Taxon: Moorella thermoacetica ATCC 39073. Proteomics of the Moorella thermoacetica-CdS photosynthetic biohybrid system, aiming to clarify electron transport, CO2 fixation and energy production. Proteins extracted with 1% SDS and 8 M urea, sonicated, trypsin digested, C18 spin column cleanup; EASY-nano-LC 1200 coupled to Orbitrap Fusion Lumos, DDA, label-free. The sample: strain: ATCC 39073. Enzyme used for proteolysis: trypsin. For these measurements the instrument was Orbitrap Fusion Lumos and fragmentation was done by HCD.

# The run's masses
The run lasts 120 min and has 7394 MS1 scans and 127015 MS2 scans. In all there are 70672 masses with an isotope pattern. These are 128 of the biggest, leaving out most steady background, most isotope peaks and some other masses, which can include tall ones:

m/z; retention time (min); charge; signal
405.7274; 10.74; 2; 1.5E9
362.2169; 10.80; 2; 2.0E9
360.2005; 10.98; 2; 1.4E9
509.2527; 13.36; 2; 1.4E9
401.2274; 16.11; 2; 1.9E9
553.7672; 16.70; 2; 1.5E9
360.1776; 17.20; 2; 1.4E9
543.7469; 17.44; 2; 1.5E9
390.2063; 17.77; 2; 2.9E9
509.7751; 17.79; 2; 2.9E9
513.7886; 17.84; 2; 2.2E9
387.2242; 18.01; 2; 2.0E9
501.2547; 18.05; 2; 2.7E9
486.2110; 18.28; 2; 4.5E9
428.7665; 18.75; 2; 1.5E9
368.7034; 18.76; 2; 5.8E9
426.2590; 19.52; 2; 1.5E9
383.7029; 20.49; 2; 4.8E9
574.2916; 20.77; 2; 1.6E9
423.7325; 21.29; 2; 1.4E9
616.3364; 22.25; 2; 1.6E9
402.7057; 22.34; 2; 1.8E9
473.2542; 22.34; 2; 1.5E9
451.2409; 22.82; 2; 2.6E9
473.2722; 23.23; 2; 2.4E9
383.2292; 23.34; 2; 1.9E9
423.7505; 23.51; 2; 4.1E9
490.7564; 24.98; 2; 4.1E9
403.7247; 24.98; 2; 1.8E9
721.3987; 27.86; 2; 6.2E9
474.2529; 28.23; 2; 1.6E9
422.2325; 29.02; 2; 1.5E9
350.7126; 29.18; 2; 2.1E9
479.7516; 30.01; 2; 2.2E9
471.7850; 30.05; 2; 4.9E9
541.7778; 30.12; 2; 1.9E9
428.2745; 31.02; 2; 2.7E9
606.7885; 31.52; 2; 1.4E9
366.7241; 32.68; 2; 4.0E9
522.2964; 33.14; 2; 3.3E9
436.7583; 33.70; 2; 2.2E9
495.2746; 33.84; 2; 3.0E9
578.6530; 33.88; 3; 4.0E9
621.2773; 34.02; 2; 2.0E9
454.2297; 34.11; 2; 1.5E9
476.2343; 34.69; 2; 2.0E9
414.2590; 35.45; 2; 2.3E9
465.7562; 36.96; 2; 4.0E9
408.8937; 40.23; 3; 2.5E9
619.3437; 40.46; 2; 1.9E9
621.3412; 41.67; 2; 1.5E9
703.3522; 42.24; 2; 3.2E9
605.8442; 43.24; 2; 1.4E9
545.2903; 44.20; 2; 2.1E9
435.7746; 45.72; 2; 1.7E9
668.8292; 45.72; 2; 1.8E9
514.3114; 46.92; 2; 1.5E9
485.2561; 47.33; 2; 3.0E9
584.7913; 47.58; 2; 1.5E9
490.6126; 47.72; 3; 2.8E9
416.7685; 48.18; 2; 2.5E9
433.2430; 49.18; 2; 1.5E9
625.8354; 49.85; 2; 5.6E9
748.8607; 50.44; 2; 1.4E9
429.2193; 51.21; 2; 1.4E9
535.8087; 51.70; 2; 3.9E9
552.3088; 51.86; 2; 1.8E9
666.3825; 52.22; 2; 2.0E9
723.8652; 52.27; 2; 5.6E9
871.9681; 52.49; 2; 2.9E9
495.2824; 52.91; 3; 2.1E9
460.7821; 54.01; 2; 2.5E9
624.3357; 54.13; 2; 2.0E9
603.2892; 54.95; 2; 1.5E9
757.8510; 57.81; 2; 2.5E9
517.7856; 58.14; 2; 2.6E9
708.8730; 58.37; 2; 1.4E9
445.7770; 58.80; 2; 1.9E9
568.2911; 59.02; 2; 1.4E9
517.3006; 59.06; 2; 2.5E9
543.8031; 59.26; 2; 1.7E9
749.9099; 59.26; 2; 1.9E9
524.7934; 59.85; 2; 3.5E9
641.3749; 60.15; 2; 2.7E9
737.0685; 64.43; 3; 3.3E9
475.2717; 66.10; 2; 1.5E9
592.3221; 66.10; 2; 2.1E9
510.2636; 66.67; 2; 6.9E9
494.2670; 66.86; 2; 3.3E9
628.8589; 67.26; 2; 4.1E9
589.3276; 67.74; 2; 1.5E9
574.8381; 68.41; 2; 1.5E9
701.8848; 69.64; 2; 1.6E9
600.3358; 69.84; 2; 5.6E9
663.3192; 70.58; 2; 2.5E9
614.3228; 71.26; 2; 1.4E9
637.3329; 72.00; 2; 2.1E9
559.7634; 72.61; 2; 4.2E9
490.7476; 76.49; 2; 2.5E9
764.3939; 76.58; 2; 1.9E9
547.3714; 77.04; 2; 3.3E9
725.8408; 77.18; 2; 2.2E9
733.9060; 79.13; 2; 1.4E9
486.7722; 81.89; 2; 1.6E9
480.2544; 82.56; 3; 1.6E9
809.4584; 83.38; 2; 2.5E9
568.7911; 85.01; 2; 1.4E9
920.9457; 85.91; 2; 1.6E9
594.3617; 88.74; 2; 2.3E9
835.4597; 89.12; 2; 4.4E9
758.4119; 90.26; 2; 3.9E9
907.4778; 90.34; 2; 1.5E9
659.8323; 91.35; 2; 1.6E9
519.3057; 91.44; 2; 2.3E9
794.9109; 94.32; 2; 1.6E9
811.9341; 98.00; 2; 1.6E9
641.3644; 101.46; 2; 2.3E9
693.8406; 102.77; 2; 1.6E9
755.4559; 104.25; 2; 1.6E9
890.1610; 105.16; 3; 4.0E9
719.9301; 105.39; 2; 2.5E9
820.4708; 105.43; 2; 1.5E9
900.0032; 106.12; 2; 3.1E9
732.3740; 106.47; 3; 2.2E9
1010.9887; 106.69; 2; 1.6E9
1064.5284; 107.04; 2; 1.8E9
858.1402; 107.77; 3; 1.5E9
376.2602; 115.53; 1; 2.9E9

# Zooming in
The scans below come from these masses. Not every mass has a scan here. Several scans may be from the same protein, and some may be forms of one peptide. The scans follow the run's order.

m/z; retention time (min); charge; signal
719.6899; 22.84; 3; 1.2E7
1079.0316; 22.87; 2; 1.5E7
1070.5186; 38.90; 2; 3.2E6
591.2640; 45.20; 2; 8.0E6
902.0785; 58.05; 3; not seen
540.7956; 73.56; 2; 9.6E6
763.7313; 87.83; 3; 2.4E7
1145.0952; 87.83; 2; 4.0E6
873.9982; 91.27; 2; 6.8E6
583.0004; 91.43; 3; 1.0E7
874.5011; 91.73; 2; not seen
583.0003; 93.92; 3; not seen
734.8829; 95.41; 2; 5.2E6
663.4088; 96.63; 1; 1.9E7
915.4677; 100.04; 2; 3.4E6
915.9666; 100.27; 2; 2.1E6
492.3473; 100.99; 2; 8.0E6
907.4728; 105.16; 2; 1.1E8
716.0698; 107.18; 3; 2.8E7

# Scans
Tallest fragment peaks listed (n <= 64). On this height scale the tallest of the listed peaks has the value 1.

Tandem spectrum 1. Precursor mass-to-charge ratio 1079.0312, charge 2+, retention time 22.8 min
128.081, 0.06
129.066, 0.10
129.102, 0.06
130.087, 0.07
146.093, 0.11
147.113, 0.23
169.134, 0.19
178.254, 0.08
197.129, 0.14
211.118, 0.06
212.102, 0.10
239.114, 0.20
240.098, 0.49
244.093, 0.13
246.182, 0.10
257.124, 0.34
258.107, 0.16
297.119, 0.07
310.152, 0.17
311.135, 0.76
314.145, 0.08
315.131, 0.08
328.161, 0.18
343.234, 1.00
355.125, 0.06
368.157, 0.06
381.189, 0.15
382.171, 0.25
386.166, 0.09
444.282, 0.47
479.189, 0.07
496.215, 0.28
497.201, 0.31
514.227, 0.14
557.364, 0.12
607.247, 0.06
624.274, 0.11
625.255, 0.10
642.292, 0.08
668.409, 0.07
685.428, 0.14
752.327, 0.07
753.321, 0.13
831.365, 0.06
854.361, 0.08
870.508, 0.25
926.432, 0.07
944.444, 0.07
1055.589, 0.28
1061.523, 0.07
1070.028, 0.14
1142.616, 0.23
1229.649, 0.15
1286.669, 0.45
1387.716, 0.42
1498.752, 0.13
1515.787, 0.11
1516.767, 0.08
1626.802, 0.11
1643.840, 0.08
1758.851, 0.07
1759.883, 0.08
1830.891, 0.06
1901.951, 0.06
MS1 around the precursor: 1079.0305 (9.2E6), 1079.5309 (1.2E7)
Peaks accounted for:
147.113,y1
246.182,y2
343.234,y3
444.282,y4
557.364,y5
685.428,y6
870.508,y8
1055.589,y10
1142.616,y11
1229.649,y12
1286.669,y13
1387.716,y14
1515.787,y15
1643.840,y16
1758.851,y17
257.124,b2
328.161,b3
514.227,b5
129.102,y1-H2O
130.087,y1-NH3
1498.752,y15-NH3
1626.802,y16-NH3
239.114,b2-H2O
240.098,b2-NH3
310.152,b3-H2O
311.135,b3-NH3
381.189,b4-H2O
382.171,b4-NH3
496.215,b5-H2O
497.201,b5-NH3
624.274,b6-H2O
625.255,b6-NH3
752.327,b7-H2O
753.321,b7-NH3
854.361,b8-NH3
1070.028,prec-H2O 2+
169.134,int. PV-CO
197.129,int. PV
244.093,int. DQ
258.107,int. AAD
314.145,int. QGQ
315.131,int. ADQ
386.166,int. QAAD
Best candidate: QQAADQQTGSSGQGQQLTPVK
How sure: near certain, 99%
Source protein: ABC transporter, substrate-binding protein, aliphatic sulfonate (Moth_0465, Q2RL93)

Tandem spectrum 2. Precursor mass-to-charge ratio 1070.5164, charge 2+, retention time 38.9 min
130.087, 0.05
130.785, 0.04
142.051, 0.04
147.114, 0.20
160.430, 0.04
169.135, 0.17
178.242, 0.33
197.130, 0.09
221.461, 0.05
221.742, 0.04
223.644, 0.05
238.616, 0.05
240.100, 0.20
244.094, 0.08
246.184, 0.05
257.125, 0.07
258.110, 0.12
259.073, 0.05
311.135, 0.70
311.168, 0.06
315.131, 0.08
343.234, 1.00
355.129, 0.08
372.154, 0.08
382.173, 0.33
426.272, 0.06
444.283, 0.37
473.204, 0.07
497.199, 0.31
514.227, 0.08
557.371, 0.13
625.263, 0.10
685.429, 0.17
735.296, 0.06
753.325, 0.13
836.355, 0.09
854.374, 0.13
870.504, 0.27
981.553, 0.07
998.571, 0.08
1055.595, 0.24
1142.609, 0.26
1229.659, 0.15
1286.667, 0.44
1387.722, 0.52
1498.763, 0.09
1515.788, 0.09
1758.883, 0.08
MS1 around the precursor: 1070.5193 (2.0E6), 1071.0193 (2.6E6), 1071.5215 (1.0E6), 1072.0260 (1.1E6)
Against scan 1, the neutral mass is about 17.03 Da lighter. Recurring here: that scan's y8, y10, y11, y12, y13, y14, y15 and y17. Moved by the same mass: scan 1's b2 to 240.100, b3 to 311.135, b5 to 497.199.
Peaks accounted for:
147.114,y1
246.184,y2
343.234,y3
444.283,y4
557.371,y5
685.429,y6
870.504,y8
998.571,y9
1055.595,y10
1142.609,y11
1229.659,y12
1286.667,y13
1387.722,y14
1515.788,y15
1758.883,y17
240.100,b2
311.135,b3
382.173,b4
497.199,b5
625.263,b6
753.325,b7
854.374,b8
130.087,y1-NH3
426.272,y4-H2O
981.553,y9-NH3
1498.763,y15-NH3
735.296,b7-H2O
836.355,b8-H2O
169.135,int. PV-CO
197.130,int. PV
244.094,int. DQ
257.125,int. QQ
258.110,int. AAD
315.131,int. ADQ
372.154,int. DQQ
473.204,int. DQQT
Best candidate: (pyro)-QQAADQQTGSSGQGQQLTPVK
How sure: near certain, 99%
Source protein: ABC transporter, substrate-binding protein, aliphatic sulfonate (Moth_0465, Q2RL93)

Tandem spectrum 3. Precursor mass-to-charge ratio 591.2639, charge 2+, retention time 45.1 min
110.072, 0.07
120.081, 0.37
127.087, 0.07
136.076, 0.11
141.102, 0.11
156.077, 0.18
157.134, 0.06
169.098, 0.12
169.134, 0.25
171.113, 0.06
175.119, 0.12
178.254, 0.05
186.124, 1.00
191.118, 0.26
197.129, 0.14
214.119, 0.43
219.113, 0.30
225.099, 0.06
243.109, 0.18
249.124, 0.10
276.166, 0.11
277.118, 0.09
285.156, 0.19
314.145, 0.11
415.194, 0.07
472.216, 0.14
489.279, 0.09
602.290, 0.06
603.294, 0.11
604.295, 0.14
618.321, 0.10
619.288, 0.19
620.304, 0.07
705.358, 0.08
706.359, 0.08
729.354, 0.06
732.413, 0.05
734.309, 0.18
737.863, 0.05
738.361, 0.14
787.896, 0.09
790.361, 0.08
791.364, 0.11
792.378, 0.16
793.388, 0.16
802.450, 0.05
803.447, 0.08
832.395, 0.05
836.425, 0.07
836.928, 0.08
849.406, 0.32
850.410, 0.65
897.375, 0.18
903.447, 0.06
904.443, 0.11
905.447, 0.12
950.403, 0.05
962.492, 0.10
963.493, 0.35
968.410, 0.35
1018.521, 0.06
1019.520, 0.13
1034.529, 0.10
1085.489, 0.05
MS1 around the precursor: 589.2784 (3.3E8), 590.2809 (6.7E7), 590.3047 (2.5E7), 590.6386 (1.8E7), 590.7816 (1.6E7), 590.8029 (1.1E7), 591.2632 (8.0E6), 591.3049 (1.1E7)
Peaks accounted for:
156.077,y1
243.109,y2
314.145,y3
415.194,y4
472.216,y5
619.288,y6
734.309,y7
897.375,y8
968.410,y9
214.119,b2
285.156,b3
225.099,y2-H2O
950.403,y9-H2O
186.124,a2
110.072,imm H
120.081,imm F
136.076,imm Y
Best candidate: NVAYDFGTASH
How sure: near certain, 99%
Source protein: ABC transporter, substrate-binding protein, aliphatic sulfonate (Moth_0465, Q2RL93)

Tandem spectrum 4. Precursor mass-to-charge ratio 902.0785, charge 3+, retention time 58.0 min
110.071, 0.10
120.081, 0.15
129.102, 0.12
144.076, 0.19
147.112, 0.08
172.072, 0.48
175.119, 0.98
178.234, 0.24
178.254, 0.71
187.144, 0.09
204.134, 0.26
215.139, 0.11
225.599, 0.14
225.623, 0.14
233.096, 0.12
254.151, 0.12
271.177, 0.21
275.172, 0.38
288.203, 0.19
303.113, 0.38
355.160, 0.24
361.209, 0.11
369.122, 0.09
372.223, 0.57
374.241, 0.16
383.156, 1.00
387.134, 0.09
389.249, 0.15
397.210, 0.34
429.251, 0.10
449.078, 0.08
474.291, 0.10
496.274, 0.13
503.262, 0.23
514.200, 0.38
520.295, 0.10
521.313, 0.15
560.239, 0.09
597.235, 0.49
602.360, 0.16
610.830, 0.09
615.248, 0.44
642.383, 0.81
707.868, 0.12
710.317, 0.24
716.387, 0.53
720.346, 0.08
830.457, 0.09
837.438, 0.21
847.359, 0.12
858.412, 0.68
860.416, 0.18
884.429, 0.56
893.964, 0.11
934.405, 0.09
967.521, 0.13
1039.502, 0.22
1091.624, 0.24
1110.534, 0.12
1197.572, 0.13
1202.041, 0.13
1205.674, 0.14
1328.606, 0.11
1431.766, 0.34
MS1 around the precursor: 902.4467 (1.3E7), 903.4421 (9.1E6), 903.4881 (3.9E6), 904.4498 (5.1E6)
Peaks accounted for:
147.112,y1
204.134,y2
275.172,y3
374.241,y4
521.313,y5
837.438,y9
1039.502,y11
1110.534,y12
1197.572,y13
1328.606,y14
172.072,b2
303.113,b3
934.405,b17 2+
129.102,y1-H2O
387.134,b4-NH3
144.076,a2
110.071,imm H
120.081,imm F
Best candidate: NGMTENDIHHVQMSASDAGSTFVAGK
How sure: very likely, 90%
Source protein: ABC transporter, substrate-binding protein, aliphatic sulfonate (Moth_0465, Q2RL93)

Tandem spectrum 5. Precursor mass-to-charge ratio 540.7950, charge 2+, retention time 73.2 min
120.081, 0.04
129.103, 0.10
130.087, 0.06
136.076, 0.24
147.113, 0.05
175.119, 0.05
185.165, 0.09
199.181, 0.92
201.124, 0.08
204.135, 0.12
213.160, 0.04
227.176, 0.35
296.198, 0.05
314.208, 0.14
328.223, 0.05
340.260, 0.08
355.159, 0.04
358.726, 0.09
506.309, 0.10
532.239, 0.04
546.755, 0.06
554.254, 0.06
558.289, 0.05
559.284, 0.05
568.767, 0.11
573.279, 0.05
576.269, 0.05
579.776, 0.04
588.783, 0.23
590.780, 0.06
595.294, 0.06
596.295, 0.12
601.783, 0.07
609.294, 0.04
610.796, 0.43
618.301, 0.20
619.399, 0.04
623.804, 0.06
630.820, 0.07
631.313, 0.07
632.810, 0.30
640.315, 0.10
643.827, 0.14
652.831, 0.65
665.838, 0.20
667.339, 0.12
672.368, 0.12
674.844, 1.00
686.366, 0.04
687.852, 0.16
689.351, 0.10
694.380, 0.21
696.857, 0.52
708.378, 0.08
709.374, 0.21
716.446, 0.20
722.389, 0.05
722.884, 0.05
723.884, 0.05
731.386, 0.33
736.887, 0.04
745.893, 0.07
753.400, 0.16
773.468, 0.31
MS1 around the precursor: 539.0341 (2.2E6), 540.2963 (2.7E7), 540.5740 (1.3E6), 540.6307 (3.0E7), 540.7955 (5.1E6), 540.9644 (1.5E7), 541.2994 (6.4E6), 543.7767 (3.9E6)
Peaks accounted for:
175.119,y1
506.309,y4
619.399,y5
716.446,y6
358.726,y6 2+
773.468,y7
120.081,imm F
136.076,imm Y
Best candidate: SGYGPLFLAR
How sure: very likely, 85%
Source protein: ABC transporter, substrate-binding protein, aliphatic sulfonate (Moth_0465, Q2RL93)

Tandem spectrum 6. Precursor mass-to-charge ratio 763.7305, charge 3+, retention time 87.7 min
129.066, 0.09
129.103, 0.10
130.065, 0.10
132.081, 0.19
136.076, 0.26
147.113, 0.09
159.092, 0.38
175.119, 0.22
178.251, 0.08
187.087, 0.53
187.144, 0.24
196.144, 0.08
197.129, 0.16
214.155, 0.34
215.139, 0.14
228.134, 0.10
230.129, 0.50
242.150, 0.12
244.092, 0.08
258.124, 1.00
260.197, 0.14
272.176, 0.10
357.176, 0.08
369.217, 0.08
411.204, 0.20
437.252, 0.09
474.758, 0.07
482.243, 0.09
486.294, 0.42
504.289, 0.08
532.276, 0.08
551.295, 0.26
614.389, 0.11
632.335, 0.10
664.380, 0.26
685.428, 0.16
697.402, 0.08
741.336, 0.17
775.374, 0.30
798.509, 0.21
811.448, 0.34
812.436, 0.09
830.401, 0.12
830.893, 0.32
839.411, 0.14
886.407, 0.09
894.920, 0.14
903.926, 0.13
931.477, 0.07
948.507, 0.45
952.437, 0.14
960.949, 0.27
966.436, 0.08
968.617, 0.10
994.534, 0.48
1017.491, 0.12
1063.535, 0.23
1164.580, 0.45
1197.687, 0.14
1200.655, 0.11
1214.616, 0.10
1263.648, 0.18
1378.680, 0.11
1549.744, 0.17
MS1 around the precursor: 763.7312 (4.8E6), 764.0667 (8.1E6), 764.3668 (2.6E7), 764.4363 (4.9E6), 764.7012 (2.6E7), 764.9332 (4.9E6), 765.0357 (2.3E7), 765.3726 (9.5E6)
Peaks accounted for:
147.113,y1
260.197,y2
486.294,y4
614.389,y5
685.428,y6
798.509,y7
968.617,y9
1197.687,y12
931.477,y18 2+
242.150,b2
129.103,y1-H2O
411.204,b3-NH3
482.243,b4-NH3
1063.535,b20-NH3 2+
214.155,a2
136.076,imm Y
159.092,imm W
Best candidate: QIWALDDSYGGDGILAKPEIK
How sure: near certain, 99%
Source protein: ABC transporter, substrate-binding protein, aliphatic sulfonate (Moth_0465, Q2RL93)

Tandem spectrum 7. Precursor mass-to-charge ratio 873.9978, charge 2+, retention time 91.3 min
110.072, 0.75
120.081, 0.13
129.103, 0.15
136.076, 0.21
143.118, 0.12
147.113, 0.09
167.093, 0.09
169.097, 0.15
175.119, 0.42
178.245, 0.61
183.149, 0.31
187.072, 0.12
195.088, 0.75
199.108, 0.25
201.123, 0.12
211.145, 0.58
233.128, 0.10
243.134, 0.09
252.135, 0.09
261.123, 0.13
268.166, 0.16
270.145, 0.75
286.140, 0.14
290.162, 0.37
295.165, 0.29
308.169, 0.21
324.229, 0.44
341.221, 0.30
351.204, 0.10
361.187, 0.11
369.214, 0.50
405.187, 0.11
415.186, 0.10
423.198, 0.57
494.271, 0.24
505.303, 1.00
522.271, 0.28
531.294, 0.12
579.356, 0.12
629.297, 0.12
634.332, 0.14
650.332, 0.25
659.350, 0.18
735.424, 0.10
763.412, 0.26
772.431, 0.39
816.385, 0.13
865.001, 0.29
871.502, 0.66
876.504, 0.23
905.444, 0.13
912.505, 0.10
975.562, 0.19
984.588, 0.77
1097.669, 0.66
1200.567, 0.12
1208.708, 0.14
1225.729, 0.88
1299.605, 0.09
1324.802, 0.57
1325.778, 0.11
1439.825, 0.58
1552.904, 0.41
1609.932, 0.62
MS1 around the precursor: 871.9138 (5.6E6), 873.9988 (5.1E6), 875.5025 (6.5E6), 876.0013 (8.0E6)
Peaks accounted for:
175.119,y1
361.187,y3
531.294,y5
659.350,y6
772.431,y7
871.502,y8
984.588,y9
1097.669,y10
1225.729,y11
1324.802,y12
1439.825,y13
1552.904,y14
1609.932,y15
195.088,b2
308.169,b3
423.198,b4
522.271,b5
650.332,b6
763.412,b7
876.504,b8
975.562,b9
1208.708,y11-NH3
290.162,b3-H2O
405.187,b4-H2O
167.093,a2
494.271,a5
865.001,prec-H2O 2+
187.072,int. GE
286.140,int. GLD
341.221,int. VQL
110.072,imm H
Best candidate: HGLDVQLIVIQGLGER
How sure: near certain, 99%
Source protein: ABC transporter, substrate-binding protein, aliphatic sulfonate (Moth_0465, Q2RL93)

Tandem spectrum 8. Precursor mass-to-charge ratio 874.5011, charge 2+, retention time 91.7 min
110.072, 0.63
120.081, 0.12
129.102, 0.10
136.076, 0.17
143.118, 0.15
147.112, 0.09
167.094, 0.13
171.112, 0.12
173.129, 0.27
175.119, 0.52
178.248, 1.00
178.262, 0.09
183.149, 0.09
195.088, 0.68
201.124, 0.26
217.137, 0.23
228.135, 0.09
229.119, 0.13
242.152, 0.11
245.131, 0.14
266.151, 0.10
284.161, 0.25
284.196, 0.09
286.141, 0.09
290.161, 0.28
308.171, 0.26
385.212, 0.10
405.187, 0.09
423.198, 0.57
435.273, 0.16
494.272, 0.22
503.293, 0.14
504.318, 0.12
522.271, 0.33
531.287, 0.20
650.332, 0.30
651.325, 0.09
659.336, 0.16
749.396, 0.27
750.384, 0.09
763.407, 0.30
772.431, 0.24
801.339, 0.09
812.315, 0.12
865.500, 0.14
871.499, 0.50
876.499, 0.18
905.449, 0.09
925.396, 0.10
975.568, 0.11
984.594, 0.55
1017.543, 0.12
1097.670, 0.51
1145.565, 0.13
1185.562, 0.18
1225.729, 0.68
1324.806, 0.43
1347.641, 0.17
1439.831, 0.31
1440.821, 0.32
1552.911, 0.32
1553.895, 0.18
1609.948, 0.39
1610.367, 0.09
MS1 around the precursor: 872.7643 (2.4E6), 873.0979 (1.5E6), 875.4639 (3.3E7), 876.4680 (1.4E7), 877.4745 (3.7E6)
Peaks accounted for:
175.119,y1
531.287,y5
659.336,y6
772.431,y7
871.499,y8
984.594,y9
1097.670,y10
1225.729,y11
1324.806,y12
1439.831,y13
1552.911,y14
1609.948,y15
195.088,b2
308.171,b3
423.198,b4
522.271,b5
650.332,b6
763.407,b7
876.499,b8
975.568,b9
290.161,b3-H2O
405.187,b4-H2O
167.094,a2
494.272,a5
865.500,prec-NH3 2+
143.118,int. GL-CO
171.112,int. GL
201.124,int. LD-CO
228.135,int. VQ
229.119,int. LD
242.152,int. QL
286.141,int. GLD
385.212,int. GLDV
110.072,imm H
Best candidate: HGLDVQLIVIQGLGER picked at isotope +1
How sure: near certain, 99%
Source protein: ABC transporter, substrate-binding protein, aliphatic sulfonate (Moth_0465, Q2RL93)

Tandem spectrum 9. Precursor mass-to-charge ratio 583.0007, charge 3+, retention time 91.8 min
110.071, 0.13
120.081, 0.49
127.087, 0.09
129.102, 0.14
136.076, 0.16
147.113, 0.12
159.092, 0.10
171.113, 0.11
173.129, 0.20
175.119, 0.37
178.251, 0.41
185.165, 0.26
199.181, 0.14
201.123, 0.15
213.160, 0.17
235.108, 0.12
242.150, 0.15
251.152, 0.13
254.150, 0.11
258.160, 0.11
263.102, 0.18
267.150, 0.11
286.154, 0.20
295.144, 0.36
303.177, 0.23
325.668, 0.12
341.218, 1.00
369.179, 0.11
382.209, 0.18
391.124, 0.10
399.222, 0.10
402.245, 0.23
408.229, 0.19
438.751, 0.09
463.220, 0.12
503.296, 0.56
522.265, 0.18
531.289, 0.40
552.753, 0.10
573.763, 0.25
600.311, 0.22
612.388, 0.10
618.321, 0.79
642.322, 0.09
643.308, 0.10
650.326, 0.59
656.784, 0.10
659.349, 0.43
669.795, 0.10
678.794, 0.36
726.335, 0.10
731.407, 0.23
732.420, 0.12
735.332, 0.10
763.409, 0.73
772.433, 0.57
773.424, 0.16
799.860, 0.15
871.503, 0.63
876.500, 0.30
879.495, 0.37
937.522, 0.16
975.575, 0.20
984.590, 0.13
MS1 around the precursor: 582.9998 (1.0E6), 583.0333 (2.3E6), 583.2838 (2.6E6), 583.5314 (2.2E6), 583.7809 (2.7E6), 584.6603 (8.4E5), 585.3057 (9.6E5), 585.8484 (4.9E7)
The same neutral mass as scan 7, at another charge. The peaks in common include that scan's b8, b9, y1, y5, y6, y7, y8 and y9.
Peaks accounted for:
175.119,y1
531.289,y5
659.349,y6
772.433,y7
871.503,y8
984.590,y9
522.265,b5
650.326,b6
325.668,b6 2+
763.409,b7
382.209,b7 2+
876.500,b8
438.751,b8 2+
975.575,b9
286.154,y2-H2O
642.322,y6-NH3
341.218,int. VQL
110.071,imm H
Best candidate: HGLDVQLIVIQGLGER
How sure: near certain, 98%
Source protein: ABC transporter, substrate-binding protein, aliphatic sulfonate (Moth_0465, Q2RL93)

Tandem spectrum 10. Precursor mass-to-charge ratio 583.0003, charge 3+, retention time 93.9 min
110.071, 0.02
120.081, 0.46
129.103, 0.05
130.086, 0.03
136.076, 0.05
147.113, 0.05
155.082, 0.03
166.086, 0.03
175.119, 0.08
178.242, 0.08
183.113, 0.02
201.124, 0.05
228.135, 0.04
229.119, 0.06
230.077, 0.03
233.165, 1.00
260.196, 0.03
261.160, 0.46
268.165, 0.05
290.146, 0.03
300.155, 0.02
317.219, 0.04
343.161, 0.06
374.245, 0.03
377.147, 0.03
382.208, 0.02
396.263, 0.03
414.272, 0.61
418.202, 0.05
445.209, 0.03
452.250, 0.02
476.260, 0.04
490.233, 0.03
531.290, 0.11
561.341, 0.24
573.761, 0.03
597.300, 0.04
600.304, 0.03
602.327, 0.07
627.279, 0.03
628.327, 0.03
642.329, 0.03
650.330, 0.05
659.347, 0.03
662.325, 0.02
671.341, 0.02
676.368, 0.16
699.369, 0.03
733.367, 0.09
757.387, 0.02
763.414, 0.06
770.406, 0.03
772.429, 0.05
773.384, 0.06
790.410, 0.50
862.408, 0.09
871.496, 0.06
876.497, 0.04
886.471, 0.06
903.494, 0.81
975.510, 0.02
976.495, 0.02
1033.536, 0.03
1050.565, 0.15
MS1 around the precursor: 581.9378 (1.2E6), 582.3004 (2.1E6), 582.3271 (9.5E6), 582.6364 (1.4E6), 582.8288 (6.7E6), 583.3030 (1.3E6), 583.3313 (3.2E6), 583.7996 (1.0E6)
The same precursor as scan 9, but 2 min later. The peaks in common include that scan's b7, b7 2+, b8, y1, y5, y6, y7 and y8.
Peaks accounted for:
175.119,y1
531.290,y5
659.347,y6
772.429,y7
871.496,y8
650.330,b6
763.414,b7
382.208,b7 2+
876.497,b8
642.329,y6-NH3
110.071,imm H
Best candidate: HGLDVQLIVIQGLGER
How sure: very likely, 90%
Source protein: ABC transporter, substrate-binding protein, aliphatic sulfonate (Moth_0465, Q2RL93)
Likely interfering peptide: LFLNDFPGLK [z=2] - y1 147.113, y2 260.196, b2 261.160, y3 317.219, b3 374.245, y4 414.272, y5 561.341, y6 676.368, y7 790.410, y8 903.494, y9 1050.565

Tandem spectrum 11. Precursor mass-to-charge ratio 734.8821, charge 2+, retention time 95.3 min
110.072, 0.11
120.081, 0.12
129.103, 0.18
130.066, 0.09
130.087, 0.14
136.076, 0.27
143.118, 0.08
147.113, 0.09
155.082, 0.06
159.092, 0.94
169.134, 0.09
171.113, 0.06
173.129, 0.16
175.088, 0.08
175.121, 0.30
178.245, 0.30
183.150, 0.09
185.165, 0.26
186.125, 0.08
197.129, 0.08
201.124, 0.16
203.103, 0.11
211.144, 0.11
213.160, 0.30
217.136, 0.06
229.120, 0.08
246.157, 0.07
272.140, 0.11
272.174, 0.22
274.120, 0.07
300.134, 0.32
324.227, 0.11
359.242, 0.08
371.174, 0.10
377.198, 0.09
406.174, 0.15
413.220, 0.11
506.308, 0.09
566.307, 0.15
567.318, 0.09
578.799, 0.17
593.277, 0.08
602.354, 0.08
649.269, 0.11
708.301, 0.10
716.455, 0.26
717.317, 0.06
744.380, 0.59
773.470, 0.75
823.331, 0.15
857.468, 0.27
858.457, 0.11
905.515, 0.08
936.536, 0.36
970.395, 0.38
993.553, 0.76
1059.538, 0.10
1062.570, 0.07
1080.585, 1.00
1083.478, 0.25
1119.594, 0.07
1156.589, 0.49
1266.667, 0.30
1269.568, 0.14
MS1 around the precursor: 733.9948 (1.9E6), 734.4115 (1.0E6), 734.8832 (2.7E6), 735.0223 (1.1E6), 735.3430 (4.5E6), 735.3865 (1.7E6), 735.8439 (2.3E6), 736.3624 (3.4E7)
Relative to scan 5, this peptide measures about 388.17 Da heavier. Shared peaks include scan 5's y1, y4, y6 and y7.
Peaks accounted for:
175.121,y1
246.157,y2
359.242,y3
506.308,y4
716.455,y6
773.470,y7
936.536,y8
993.553,y9
1080.585,y10
1266.667,y11
203.103,b2
1062.570,y10-H2O
371.174,b3-H2O
155.082,int. GP
183.150,int. PL-CO
211.144,int. PL
274.120,int. WS
120.081,imm F
136.076,imm Y
159.092,imm W
Best candidate: TTWSGYGPLFLAR
How sure: near certain, 99%
Source protein: ABC transporter, substrate-binding protein, aliphatic sulfonate (Moth_0465, Q2RL93)

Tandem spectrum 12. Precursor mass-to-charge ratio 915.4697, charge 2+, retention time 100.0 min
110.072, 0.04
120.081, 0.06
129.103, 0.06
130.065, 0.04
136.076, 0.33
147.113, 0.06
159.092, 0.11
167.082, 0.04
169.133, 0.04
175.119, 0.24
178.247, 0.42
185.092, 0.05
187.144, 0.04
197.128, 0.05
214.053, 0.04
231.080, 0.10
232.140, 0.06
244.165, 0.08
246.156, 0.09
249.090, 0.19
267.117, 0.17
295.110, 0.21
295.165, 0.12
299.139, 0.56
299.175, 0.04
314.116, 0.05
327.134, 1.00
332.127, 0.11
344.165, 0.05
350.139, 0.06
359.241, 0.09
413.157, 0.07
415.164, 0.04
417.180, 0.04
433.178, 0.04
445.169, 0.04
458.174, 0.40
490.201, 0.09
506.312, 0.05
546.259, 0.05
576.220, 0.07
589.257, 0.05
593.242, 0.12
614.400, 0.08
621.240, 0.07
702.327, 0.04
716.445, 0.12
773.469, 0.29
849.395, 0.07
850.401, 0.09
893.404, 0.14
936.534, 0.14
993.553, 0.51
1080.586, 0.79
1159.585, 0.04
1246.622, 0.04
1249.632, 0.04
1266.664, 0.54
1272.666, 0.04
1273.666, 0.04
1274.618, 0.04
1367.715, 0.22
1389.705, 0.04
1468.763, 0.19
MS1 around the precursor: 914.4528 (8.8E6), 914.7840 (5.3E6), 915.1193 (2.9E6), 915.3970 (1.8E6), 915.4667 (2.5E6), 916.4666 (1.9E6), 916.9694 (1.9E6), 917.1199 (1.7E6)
Against scan 11, the neutral mass is about 361.18 Da heavier. Shared peaks include that scan's y3, y4, y6, y7, y8, y9, y10 and y11.
Peaks accounted for:
175.119,y1
246.156,y2
359.241,y3
506.312,y4
716.445,y6
773.469,y7
936.534,y8
993.553,y9
1080.586,y10
1266.664,y11
1367.715,y12
1468.763,y13
1249.632,y11-NH3
197.128,b2-H2O
344.165,b3-H2O
546.259,b5-H2O
187.144,a2
231.080,int. TM(ox)-H2O
249.090,int. TM(ox)
332.127,int. TM(ox)T-H2O
350.139,int. TM(ox)T
120.081,imm F
136.076,imm Y
159.092,imm W
Best candidate: LTM(ox)TTWSGYGPLFLAR
How sure: near certain, 99%
Source protein: ABC transporter, substrate-binding protein, aliphatic sulfonate (Moth_0465, Q2RL93)

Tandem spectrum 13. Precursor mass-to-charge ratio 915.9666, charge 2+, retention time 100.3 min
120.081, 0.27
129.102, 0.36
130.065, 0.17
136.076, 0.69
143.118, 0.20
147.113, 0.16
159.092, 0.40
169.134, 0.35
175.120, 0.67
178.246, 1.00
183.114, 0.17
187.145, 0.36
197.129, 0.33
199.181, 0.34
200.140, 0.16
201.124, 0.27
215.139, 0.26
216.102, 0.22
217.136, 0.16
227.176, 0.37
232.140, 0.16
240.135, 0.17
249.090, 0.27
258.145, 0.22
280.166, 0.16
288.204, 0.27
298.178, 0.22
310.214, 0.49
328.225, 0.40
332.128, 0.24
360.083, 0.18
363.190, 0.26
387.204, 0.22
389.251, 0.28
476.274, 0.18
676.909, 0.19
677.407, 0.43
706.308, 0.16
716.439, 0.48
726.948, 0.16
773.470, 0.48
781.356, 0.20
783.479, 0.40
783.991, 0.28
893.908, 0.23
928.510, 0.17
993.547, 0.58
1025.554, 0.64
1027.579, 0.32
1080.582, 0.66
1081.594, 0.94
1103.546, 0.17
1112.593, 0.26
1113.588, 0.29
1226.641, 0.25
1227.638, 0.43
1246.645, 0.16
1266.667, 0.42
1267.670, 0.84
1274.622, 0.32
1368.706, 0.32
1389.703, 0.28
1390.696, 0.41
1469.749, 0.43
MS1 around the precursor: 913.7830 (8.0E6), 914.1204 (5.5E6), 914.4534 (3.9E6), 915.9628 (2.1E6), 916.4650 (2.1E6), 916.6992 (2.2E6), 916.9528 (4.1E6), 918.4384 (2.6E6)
Peaks accounted for:
175.120,y1
716.439,y6
773.470,y7
993.547,y9
1080.582,y10
1266.667,y11
215.139,b2
197.129,b2-H2O
298.178,b3-CH4SO
187.145,a2
120.081,imm F
136.076,imm Y
159.092,imm W
1081.594,y10 13C
1267.670,y11 13C
Best candidate: LTM(ox)TTWSGYGPLFLAR picked at isotope +1
How sure: very likely, 90%
Source protein: ABC transporter, substrate-binding protein, aliphatic sulfonate (Moth_0465, Q2RL93)

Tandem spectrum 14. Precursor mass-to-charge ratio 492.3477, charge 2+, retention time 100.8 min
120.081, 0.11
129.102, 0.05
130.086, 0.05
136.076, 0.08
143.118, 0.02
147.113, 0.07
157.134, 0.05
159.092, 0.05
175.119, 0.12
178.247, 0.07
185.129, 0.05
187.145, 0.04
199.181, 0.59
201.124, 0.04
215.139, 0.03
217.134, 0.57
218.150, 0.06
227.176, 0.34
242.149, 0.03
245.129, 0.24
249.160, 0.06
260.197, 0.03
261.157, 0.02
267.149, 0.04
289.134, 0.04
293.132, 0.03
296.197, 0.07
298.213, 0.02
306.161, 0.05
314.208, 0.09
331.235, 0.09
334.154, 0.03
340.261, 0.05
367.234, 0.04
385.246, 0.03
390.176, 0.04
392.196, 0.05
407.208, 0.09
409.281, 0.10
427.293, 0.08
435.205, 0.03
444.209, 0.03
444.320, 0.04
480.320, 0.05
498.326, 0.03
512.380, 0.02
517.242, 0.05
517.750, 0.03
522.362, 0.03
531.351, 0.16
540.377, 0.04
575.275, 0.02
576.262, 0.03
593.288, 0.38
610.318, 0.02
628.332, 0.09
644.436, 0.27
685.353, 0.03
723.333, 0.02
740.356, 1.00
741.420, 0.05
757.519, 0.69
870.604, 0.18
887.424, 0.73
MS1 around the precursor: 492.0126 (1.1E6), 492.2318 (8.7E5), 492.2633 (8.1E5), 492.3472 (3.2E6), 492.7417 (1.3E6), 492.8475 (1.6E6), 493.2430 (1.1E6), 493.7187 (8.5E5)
Peaks accounted for:
147.113,y1
218.150,y2
331.235,y3
444.320,y4
531.351,y5
644.436,y6
757.519,y7
870.604,y8
227.176,b2
340.261,b3
540.377,b5
129.102,y1-H2O
130.086,y1-NH3
201.124,y2-NH3
314.208,y3-NH3
427.293,y4-NH3
522.362,b5-H2O
199.181,a2
512.380,a5
298.213,int. ILA
385.246,int. SILA
Best candidate: ILLLSILAK
How sure: near certain, 99%
Source protein: ABC transporter, substrate-binding protein, aliphatic sulfonate (Moth_0465, Q2RL93)

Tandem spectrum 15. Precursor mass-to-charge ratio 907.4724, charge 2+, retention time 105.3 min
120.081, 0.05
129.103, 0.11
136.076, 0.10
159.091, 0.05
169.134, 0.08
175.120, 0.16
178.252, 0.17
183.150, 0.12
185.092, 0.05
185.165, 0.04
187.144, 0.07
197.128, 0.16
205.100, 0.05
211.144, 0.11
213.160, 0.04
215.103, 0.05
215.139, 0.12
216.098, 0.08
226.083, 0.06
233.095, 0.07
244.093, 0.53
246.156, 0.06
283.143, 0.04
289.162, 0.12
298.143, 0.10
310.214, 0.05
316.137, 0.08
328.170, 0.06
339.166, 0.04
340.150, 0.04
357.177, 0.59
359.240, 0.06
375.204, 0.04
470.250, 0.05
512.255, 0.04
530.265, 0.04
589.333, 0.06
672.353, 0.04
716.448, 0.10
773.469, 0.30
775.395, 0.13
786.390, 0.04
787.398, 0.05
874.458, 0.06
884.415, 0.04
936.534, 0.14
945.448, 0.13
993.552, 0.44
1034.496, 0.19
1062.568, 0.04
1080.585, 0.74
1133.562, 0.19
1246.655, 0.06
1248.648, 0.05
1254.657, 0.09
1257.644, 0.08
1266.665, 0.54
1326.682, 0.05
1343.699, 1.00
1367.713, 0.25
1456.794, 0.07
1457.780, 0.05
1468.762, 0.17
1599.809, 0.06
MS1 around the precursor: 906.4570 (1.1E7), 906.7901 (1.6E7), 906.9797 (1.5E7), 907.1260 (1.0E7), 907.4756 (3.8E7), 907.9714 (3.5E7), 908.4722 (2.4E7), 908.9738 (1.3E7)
Relative to scan 12, the neutral mass is about 15.99 Da lighter. The peaks in common include that scan's y6, y7, y8, y9, y10, y11, y12 and y13.
Peaks accounted for:
175.120,y1
246.156,y2
359.240,y3
716.448,y6
773.469,y7
936.534,y8
993.552,y9
1080.585,y10
1266.665,y11
1367.713,y12
1468.762,y13
1599.809,y14
215.139,b2
1062.568,y10-H2O
1248.648,y11-H2O
197.128,b2-H2O
328.170,b3-H2O
530.265,b5-H2O
187.144,a2
183.150,int. PL-CO
205.100,int. TM-CO
211.144,int. PL
233.095,int. TM
120.081,imm F
136.076,imm Y
159.091,imm W
Best candidate: LTMTTWSGYGPLFLAR
How sure: near certain, 99%
Source protein: ABC transporter, substrate-binding protein, aliphatic sulfonate (Moth_0465, Q2RL93)

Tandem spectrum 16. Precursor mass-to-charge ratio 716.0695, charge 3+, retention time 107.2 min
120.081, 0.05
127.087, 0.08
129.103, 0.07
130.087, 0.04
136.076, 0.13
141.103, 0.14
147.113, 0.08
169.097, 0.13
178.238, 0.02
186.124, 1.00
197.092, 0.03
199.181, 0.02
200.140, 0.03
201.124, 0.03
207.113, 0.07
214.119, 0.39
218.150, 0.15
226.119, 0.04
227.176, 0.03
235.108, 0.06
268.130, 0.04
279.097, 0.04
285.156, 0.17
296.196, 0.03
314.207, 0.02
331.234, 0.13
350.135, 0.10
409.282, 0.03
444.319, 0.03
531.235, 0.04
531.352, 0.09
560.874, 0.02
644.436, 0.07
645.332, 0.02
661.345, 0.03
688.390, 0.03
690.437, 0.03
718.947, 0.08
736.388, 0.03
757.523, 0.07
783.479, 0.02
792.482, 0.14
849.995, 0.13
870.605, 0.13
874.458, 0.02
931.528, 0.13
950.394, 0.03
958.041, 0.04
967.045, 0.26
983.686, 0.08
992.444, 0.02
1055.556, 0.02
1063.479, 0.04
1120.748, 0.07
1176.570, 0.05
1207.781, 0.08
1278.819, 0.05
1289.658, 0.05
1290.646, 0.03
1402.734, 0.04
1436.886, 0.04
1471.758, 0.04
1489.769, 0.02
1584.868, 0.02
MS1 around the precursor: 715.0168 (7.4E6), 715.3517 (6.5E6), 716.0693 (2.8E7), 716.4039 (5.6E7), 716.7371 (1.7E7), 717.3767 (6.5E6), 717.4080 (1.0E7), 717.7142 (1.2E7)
Against scan 3, this peptide measures about 964.67 Da heavier. The peaks in common include scan 3's b2 and b3. Moved by the same mass: scan 3's y1 to 1120.748 (y10 here), y2 to 1207.781 (y11 here), y3 to 1278.819 (y12 here), y5 to 1436.886 (y14 here).
Peaks accounted for:
147.113,y1
218.150,y2
331.234,y3
444.319,y4
531.352,y5
644.436,y6
757.523,y7
870.605,y8
983.686,y9
1120.748,y10
560.874,y10 2+
1207.781,y11
1278.819,y12
690.437,y13 2+
1436.886,y14
718.947,y14 2+
792.482,y15 2+
849.995,y16 2+
931.528,y17 2+
967.045,y18 2+
214.119,b2
285.156,b3
129.103,y1-H2O
130.087,y1-NH3
200.140,y2-H2O
201.124,y2-NH3
314.207,y3-NH3
783.479,y15-H2O 2+
958.041,y18-H2O 2+
197.092,b2-NH3
268.130,b3-NH3
186.124,a2
199.181,int. IL-CO
207.113,int. AY-CO
227.176,int. IL
235.108,int. AY
279.097,int. YD
350.135,int. AYD
120.081,imm F
136.076,imm Y
Best candidate: NVAYDFGTASHILLLSILAK
How sure: near certain, 99%
Source protein: ABC transporter, substrate-binding protein, aliphatic sulfonate (Moth_0465, Q2RL93)

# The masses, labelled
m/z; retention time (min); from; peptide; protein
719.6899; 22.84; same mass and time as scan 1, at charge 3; QQAADQQTGSSGQGQQLTPVK; ABC transporter, substrate-binding protein, aliphatic sulfonate (Q2RL93)
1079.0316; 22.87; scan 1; QQAADQQTGSSGQGQQLTPVK; ABC transporter, substrate-binding protein, aliphatic sulfonate (Q2RL93)
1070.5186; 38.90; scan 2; (pyro)-QQAADQQTGSSGQGQQLTPVK; ABC transporter, substrate-binding protein, aliphatic sulfonate (Q2RL93)
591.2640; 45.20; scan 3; NVAYDFGTASH; ABC transporter, substrate-binding protein, aliphatic sulfonate (Q2RL93)
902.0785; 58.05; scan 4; NGMTENDIHHVQMSASDAGSTFVAGK; ABC transporter, substrate-binding protein, aliphatic sulfonate (Q2RL93)
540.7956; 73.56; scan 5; SGYGPLFLAR; ABC transporter, substrate-binding protein, aliphatic sulfonate (Q2RL93)
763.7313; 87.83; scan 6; QIWALDDSYGGDGILAKPEIK; ABC transporter, substrate-binding protein, aliphatic sulfonate (Q2RL93)
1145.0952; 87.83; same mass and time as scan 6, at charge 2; QIWALDDSYGGDGILAKPEIK; ABC transporter, substrate-binding protein, aliphatic sulfonate (Q2RL93)
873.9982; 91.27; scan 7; HGLDVQLIVIQGLGER; ABC transporter, substrate-binding protein, aliphatic sulfonate (Q2RL93)
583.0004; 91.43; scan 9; HGLDVQLIVIQGLGER; ABC transporter, substrate-binding protein, aliphatic sulfonate (Q2RL93)
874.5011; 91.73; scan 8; HGLDVQLIVIQGLGER picked at isotope +1; ABC transporter, substrate-binding protein, aliphatic sulfonate (Q2RL93)
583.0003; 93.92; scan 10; HGLDVQLIVIQGLGER; ABC transporter, substrate-binding protein, aliphatic sulfonate (Q2RL93)
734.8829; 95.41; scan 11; TTWSGYGPLFLAR; ABC transporter, substrate-binding protein, aliphatic sulfonate (Q2RL93)
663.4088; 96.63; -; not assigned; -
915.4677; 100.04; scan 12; LTM(ox)TTWSGYGPLFLAR; ABC transporter, substrate-binding protein, aliphatic sulfonate (Q2RL93)
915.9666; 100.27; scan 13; LTM(ox)TTWSGYGPLFLAR picked at isotope +1; ABC transporter, substrate-binding protein, aliphatic sulfonate (Q2RL93)
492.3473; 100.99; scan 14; ILLLSILAK; ABC transporter, substrate-binding protein, aliphatic sulfonate (Q2RL93)
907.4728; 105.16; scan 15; LTMTTWSGYGPLFLAR; ABC transporter, substrate-binding protein, aliphatic sulfonate (Q2RL93)
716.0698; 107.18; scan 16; NVAYDFGTASHILLLSILAK; ABC transporter, substrate-binding protein, aliphatic sulfonate (Q2RL93)

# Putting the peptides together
- Scans 1, 2, 3, 4, 5, 6, 7, 8, 9, 10, 11, 12, 13, 14, 15 and 16: 10 peptides of ABC transporter, substrate-binding protein, aliphatic sulfonate (Moth_0465, Q2RL93). These scans cover residues 31-67, 75-90, 121-141 and 150-195 of its 347 residues.